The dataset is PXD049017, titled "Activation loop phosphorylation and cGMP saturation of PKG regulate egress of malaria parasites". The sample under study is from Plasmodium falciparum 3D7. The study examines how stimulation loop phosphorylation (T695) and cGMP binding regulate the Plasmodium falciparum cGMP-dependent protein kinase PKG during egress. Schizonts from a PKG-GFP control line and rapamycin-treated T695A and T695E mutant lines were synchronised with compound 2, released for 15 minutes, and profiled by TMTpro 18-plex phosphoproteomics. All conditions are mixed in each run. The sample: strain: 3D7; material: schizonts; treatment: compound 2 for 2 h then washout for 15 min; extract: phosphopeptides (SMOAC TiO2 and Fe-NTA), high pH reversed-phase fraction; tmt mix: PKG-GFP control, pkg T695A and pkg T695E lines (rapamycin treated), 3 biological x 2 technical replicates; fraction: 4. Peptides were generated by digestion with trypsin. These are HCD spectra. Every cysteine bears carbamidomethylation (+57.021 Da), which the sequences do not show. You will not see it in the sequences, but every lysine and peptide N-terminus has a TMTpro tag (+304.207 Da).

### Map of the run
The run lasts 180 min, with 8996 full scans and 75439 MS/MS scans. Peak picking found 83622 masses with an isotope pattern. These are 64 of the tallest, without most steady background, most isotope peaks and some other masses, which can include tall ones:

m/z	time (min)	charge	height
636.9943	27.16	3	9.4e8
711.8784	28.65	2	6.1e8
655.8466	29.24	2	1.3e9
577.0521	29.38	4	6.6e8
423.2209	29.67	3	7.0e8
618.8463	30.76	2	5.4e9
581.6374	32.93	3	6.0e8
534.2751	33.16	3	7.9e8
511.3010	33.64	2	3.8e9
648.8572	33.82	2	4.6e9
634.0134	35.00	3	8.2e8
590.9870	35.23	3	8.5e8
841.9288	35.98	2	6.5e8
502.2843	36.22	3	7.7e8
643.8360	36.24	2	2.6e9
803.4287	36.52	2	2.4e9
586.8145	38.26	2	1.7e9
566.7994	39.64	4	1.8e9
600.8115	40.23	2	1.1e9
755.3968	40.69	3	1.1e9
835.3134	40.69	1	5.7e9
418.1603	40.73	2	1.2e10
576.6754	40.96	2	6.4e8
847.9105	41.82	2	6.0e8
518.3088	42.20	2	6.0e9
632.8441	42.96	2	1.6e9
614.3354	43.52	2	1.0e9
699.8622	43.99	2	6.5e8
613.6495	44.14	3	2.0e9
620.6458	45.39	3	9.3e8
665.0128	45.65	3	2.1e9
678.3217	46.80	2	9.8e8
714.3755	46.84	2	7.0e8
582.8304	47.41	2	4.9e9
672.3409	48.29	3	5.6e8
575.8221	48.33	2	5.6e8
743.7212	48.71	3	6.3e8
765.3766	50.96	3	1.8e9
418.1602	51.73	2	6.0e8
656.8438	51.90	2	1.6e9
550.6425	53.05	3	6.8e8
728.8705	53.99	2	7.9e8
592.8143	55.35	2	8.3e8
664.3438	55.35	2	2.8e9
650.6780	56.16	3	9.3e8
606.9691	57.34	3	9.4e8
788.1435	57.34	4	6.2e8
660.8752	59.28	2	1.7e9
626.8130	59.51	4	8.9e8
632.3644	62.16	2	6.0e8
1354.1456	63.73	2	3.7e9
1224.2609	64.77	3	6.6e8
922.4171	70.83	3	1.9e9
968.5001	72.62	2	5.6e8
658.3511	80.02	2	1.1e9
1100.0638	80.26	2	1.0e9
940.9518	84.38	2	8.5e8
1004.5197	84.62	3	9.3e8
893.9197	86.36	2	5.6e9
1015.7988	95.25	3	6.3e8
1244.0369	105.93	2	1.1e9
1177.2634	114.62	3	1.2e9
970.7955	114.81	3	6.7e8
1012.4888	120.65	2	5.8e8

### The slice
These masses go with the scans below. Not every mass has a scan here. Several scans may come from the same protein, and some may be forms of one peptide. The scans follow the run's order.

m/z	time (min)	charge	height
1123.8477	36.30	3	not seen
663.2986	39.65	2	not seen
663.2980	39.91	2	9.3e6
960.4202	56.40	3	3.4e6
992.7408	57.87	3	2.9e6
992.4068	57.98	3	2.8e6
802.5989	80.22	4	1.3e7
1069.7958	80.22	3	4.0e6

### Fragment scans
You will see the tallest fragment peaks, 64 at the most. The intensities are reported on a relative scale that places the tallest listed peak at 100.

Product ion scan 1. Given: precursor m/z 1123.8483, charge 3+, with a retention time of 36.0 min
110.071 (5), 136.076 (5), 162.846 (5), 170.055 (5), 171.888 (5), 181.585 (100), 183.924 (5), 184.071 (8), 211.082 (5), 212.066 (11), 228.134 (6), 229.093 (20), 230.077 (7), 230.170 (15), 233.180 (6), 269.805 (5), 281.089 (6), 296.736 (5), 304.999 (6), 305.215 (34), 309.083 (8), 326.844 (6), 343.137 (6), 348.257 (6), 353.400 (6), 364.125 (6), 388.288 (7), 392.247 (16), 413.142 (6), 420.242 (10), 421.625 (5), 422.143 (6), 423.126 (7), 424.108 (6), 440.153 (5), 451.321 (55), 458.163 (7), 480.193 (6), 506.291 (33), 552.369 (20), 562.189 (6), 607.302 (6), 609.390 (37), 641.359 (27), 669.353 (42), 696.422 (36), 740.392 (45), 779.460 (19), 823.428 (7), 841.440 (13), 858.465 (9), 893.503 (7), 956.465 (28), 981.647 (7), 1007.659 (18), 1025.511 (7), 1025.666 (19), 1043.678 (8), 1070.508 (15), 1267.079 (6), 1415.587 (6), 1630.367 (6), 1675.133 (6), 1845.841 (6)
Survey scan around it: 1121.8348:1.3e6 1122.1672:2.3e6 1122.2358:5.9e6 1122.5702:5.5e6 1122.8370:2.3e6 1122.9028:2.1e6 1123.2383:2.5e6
Rank 1: SNYATDNSNN[+0.9840]NNNNLNNNNNM[+15.9949]SGTK isolated at M+1 (prob. 10%) / SNYATDNSNNNNNN[+0.9840]LNNNNNM[+15.9949]SGTK isolated at M+1 (prob. 10%) / SNYATDNSN[+0.9840]NNNNNLNNNNNM[+15.9949]SGTK isolated at M+1 (prob. 10%) / SNYATDNSNNNN[+0.9840]NNLNNNNNM[+15.9949]SGTK isolated at M+1 (prob. 10%)
Interpreted peaks under the best match: 451.32 -> y1, 740.39 -> b4, 669.35 -> b3, 609.39 -> y3, 696.42 -> y4, 305.22 -> cleaved tag, 506.29 -> b2, 956.47 -> b6, 641.36 -> a3, 552.37 -> y2, 229.09 -> internal NN, 779.46 -> y5-CH4SO, 392.25 -> b1, 1070.51 -> b7, 841.44 -> b5, 823.43 -> b5-H2O, 230.08 -> internal DN, 458.16 -> internal NN[+0.9840]NN, 893.50 -> y6-CH4SO, 228.13 -> internal NL, 343.14 -> internal NNN, 136.08 -> immonium Y

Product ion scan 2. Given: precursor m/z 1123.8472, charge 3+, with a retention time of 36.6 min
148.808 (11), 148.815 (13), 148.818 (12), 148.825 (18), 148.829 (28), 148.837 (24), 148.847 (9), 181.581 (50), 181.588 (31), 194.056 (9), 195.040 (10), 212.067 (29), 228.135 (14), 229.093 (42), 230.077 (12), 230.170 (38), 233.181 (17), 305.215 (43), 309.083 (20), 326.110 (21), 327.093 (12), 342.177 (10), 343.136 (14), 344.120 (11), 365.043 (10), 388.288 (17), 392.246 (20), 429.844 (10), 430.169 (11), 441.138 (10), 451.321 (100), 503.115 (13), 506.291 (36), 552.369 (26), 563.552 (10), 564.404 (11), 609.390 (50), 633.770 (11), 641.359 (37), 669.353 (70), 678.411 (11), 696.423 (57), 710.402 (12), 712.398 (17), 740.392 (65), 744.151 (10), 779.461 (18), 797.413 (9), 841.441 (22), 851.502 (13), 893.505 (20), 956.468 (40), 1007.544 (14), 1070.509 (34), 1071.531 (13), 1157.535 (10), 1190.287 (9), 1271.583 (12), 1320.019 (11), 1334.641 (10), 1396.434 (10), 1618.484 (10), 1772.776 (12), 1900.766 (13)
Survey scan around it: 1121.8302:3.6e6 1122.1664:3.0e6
Rank 1: SNYATDNSNNNNNNLNNN[+0.9840]NNM[+15.9949]SGTK isolated at M+1 (prob. 10%) / SNYATDNSNNNNNN[+0.9840]LNNNNNM[+15.9949]SGTK isolated at M+1 (prob. 10%) / SNYATDNSNNNN[+0.9840]NNLNNNNNM[+15.9949]SGTK isolated at M+1 (prob. 10%) / SNYATDNSNNNNN[+0.9840]NLNNNNNM[+15.9949]SGTK isolated at M+1 (prob. 10%)
Interpreted peaks under the best match: 451.32 -> y1, 669.35 -> b3, 740.39 -> b4, 696.42 -> y4, 609.39 -> y3, 305.22 -> cleaved tag, 229.09 -> internal NN, 956.47 -> b6, 641.36 -> a3, 506.29 -> b2, 1070.51 -> b7, 552.37 -> y2, 841.44 -> b5, 893.51 -> y6-CH4SO, 392.25 -> b1, 779.46 -> y5-CH4SO, 712.40 -> a4, 343.14 -> internal NNN, 1007.54 -> y7-CH4SO, 228.14 -> internal NL, 230.08 -> internal DN, 1271.58 -> b9, 678.41 -> y4-H2O, 430.17 -> internal NSNN, 344.12 -> internal NNN[+0.9840], 342.18 -> internal NNL, 1157.54 -> b8

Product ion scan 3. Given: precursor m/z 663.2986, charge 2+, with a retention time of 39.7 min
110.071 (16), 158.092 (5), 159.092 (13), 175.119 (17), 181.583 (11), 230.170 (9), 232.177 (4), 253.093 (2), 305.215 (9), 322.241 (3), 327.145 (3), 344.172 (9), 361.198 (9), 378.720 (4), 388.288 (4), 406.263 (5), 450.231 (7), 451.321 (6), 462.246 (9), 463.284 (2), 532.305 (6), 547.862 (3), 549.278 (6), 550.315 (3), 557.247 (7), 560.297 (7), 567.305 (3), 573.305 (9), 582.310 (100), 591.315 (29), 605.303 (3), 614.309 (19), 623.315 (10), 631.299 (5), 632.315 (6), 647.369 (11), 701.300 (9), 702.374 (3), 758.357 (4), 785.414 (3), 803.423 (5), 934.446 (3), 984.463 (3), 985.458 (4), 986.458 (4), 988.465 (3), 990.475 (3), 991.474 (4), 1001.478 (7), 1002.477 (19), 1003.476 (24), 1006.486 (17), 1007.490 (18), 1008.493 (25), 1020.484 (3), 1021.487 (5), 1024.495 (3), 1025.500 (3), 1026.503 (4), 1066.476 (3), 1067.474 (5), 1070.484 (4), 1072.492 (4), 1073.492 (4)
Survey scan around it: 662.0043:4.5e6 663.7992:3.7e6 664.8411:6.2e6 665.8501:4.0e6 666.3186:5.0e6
Rank 1: TGS[+79.9663]M[+15.9949]STWR (prob. 85%) / TGSM[+15.9949]S[+79.9663]TWR (prob. 10%)
These differ only in where the modification sits.
Interpreted peaks under the best match: 614.31 -> precursor-H3PO4^2+, 175.12 -> y1, 159.09 -> immonium W, 361.20 -> y2, 462.25 -> y3, 344.17 -> y2-NH3, 305.22 -> cleaved tag, 549.28 -> y4, 632.32 -> y5-CH4SO, 532.31 -> b3-H3PO4, 158.09 -> y1-NH3, 406.26 -> b1, 631.30 -> precursor-CH4SO^2+, 463.28 -> b2

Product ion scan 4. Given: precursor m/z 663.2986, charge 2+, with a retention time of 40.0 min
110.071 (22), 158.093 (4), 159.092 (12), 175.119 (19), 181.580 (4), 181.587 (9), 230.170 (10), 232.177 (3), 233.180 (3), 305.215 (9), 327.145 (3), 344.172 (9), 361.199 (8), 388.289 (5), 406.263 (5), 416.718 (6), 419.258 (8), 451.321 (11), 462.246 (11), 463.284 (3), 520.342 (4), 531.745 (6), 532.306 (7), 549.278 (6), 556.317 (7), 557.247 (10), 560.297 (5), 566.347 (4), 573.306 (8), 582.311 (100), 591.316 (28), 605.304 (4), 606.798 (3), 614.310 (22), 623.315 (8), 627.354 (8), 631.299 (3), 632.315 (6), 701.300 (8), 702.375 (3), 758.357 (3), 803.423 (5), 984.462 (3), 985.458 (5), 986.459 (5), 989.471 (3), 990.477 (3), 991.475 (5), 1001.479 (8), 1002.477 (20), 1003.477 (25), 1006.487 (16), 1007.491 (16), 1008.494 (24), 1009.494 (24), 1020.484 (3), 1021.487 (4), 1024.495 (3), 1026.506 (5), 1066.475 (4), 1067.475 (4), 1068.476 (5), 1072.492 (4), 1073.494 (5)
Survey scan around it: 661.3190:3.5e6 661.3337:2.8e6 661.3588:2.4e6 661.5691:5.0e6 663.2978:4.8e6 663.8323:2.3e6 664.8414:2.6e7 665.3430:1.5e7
The same precursor as scan 3 and at about the same time. Shared peaks include that scan's b1, b2, y1, y2, y3 and y4.
Rank 1: TGS[+79.9663]M[+15.9949]STWR (prob. 98%)
Interpreted peaks: 614.31 -> precursor-H3PO4^2+, 175.12 -> y1, 159.09 -> immonium W, 462.25 -> y3, 344.17 -> y2-NH3, 305.22 -> cleaved tag, 361.20 -> y2, 532.31 -> b3-H3PO4, 549.28 -> y4, 632.32 -> y5-CH4SO, 406.26 -> b1, 158.09 -> y1-NH3, 463.28 -> b2, 631.30 -> precursor-CH4SO^2+

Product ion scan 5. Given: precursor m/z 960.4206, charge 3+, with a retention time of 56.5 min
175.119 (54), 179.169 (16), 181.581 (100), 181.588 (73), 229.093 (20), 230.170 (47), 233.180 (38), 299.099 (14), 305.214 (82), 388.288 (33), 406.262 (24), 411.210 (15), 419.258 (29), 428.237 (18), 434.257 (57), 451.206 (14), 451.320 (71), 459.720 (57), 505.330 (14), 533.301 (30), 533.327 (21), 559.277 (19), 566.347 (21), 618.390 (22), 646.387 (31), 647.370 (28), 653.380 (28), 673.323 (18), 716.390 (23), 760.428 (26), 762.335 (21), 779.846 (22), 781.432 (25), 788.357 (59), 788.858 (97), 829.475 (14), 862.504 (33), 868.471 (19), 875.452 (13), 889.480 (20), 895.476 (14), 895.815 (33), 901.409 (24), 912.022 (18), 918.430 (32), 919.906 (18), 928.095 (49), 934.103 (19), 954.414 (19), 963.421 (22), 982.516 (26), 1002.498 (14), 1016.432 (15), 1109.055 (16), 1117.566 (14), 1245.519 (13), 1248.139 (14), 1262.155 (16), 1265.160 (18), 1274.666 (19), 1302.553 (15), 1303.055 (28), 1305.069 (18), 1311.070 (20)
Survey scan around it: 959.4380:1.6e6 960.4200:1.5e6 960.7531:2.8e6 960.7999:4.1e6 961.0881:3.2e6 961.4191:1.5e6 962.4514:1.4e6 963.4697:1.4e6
Rank 1: NNLNDS[+79.9663]FDSLNNNDNNNMNRR (prob. 90%)
Interpreted peaks: 788.86 -> y13^2+ isotope, 305.21 -> cleaved tag, 788.36 -> y13^2+, 459.72 -> y7^2+, 175.12 -> y1, 918.43 -> y7, 646.39 -> b3, 533.30 -> b2, 419.26 -> b1, 760.43 -> b4, 901.41 -> y7-NH3, 618.39 -> a3, 779.85 -> y13-NH3^2+, 954.41 -> precursor-H2O^3+, 559.28 -> y4-NH3, 673.32 -> y5-NH3, 428.24 -> y3-NH3, 1016.43 -> y8-NH3, 451.21 -> y7-NH3^2+, 875.45 -> b5

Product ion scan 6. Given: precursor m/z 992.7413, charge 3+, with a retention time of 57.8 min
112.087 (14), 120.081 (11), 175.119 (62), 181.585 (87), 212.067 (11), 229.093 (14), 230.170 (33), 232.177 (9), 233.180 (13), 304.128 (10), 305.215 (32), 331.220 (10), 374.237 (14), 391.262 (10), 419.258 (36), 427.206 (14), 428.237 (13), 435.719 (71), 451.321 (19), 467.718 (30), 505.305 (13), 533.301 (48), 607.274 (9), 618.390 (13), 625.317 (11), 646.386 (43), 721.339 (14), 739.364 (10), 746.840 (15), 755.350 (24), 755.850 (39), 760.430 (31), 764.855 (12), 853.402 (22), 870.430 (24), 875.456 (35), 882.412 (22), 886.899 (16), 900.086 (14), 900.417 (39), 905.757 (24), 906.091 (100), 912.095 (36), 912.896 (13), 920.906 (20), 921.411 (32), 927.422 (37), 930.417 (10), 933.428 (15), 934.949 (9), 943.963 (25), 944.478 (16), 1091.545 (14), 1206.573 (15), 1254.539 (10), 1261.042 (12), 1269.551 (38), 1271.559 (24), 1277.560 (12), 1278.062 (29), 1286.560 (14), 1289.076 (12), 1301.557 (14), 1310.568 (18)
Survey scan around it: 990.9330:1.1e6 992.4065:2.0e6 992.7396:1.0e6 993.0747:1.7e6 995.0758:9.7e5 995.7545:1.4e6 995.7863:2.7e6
Rank 1: NNLNDS[+79.9663]FDS[+79.9663]LNNNDNNNM[+15.9949]NRR isolated at M+1 (prob. 95%)
Interpreted peaks: 435.72 -> y7-CH4SO^2+, 175.12 -> y1, 533.30 -> b2, 646.39 -> b3, 419.26 -> b1, 875.46 -> b5, 305.22 -> cleaved tag, 760.43 -> b4, 467.72 -> y7^2+, 870.43 -> y7-CH4SO, 944.48 -> b6-H3PO4, 1206.57 -> b8-H3PO4, 112.09 -> immonium R-NH3, 1091.55 -> b7-H3PO4, 428.24 -> y3-NH3, 618.39 -> a3, 505.31 -> a2, 120.08 -> immonium F, 391.26 -> a1, 331.22 -> y2

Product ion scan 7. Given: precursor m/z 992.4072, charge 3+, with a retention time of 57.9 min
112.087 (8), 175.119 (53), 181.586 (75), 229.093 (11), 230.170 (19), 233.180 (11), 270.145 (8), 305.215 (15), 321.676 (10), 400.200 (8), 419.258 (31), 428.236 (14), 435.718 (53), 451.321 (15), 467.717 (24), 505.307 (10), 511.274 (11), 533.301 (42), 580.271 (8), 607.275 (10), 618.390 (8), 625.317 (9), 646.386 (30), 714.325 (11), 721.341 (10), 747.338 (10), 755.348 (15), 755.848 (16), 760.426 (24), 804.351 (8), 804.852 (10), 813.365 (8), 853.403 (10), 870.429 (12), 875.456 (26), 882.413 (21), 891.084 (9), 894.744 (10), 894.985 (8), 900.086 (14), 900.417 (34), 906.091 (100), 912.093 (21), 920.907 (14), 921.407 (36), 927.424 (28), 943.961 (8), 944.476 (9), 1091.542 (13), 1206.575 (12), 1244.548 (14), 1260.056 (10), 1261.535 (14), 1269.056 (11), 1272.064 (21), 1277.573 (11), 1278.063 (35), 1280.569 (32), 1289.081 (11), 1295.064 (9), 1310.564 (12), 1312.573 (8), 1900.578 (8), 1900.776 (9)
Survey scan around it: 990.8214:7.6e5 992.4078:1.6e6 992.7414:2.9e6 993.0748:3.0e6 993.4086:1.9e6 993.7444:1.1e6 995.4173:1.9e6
Relative to scan 5, the neutral mass is about 95.96 Da heavier. Shared peaks include that scan's b1, b2, b3, b4, b5 and y1.
Rank 1: NNLNDS[+79.9663]FDS[+79.9663]LNNNDNNNM[+15.9949]NRR (prob. 99%)
Interpreted peaks: 175.12 -> y1, 435.72 -> y7-CH4SO^2+, 533.30 -> b2, 419.26 -> b1, 646.39 -> b3, 875.46 -> b5, 467.72 -> y7^2+, 760.43 -> b4, 305.22 -> cleaved tag, 428.24 -> y3-NH3, 1091.54 -> b7-H3PO4, 1206.58 -> b8-H3PO4, 870.43 -> y7-CH4SO, 505.31 -> a2, 944.48 -> b6-H3PO4, 618.39 -> a3, 112.09 -> immonium R-NH3

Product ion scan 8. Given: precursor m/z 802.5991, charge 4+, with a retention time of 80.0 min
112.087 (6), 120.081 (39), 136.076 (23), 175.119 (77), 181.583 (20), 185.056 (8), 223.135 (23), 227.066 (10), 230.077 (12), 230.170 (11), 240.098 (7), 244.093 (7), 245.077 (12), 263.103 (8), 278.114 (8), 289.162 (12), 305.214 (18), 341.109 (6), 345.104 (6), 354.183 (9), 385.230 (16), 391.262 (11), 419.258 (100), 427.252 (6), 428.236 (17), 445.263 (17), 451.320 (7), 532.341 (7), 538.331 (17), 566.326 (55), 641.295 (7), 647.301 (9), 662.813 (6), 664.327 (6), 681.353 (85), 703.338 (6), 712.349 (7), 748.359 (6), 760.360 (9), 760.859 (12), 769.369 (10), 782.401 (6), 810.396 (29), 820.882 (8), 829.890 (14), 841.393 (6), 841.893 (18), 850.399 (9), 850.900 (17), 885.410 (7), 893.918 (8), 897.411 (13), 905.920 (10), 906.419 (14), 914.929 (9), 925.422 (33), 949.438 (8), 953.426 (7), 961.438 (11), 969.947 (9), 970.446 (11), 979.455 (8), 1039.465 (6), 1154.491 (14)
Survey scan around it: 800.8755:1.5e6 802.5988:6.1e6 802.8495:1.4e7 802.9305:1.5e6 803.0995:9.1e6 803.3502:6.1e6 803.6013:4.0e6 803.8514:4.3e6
Rank 1: NFDEDNDQQYNVS[+79.9663]FERDFDNRR (prob. 95%)
Interpreted peaks: 419.26 -> b1, 681.35 -> b3, 175.12 -> y1, 566.33 -> b2, 120.08 -> immonium F, 925.42 -> b5, 810.40 -> b4, 223.14 -> y3^2+, 136.08 -> immonium Y, 305.21 -> cleaved tag, 445.26 -> y3, 538.33 -> a2, 850.90 -> y13-H3PO4^2+ isotope, 428.24 -> y3-NH3, 1154.49 -> b7, 245.08 -> internal DE, 230.08 -> internal DN, 391.26 -> a1, 227.07 -> internal DE-H2O, 354.18 -> y5^2+, 850.40 -> y13-H3PO4^2+, 278.11 -> internal YN, 263.10 -> internal FD, 244.09 -> internal DQ, 112.09 -> immonium R-NH3, 1039.47 -> b6, 427.25 -> y3-H2O, 664.33 -> b3-NH3, 345.10 -> internal DND, 782.40 -> a4

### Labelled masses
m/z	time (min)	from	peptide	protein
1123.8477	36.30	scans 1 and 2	SNYATDNSNNNNNNLNNN[+0.9840]NNM[+15.9949]SGTK isolated at M+1 (only a guess)	GYF domain-containing protein (C6KSP3), if the peptide is right
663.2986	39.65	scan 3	TGS[+79.9663]M[+15.9949]STWR (site uncertain)	GYF domain-containing protein (C6KSP3)
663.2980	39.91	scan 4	TGS[+79.9663]M[+15.9949]STWR	GYF domain-containing protein (C6KSP3)
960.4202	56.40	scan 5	NNLNDS[+79.9663]FDSLNNNDNNNMNRR	GYF domain-containing protein (C6KSP3)
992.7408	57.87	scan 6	NNLNDS[+79.9663]FDS[+79.9663]LNNNDNNNM[+15.9949]NRR isolated at M+1	GYF domain-containing protein (C6KSP3)
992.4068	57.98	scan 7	NNLNDS[+79.9663]FDS[+79.9663]LNNNDNNNM[+15.9949]NRR	GYF domain-containing protein (C6KSP3)
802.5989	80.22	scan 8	NFDEDNDQQYNVS[+79.9663]FERDFDNRR	GYF domain-containing protein (C6KSP3)
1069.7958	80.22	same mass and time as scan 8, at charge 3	NFDEDNDQQYNVS[+79.9663]FERDFDNRR	GYF domain-containing protein (C6KSP3)

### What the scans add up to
- Scans 3, 4, 5, 6, 7 and 8: 3 peptides of GYF domain-containing protein (PF3D7_0604500, C6KSP3). These scans cover residues 155-176, 224-244 and 331-338 of its 2874 residues. Scans 1 and 2 may belong here too.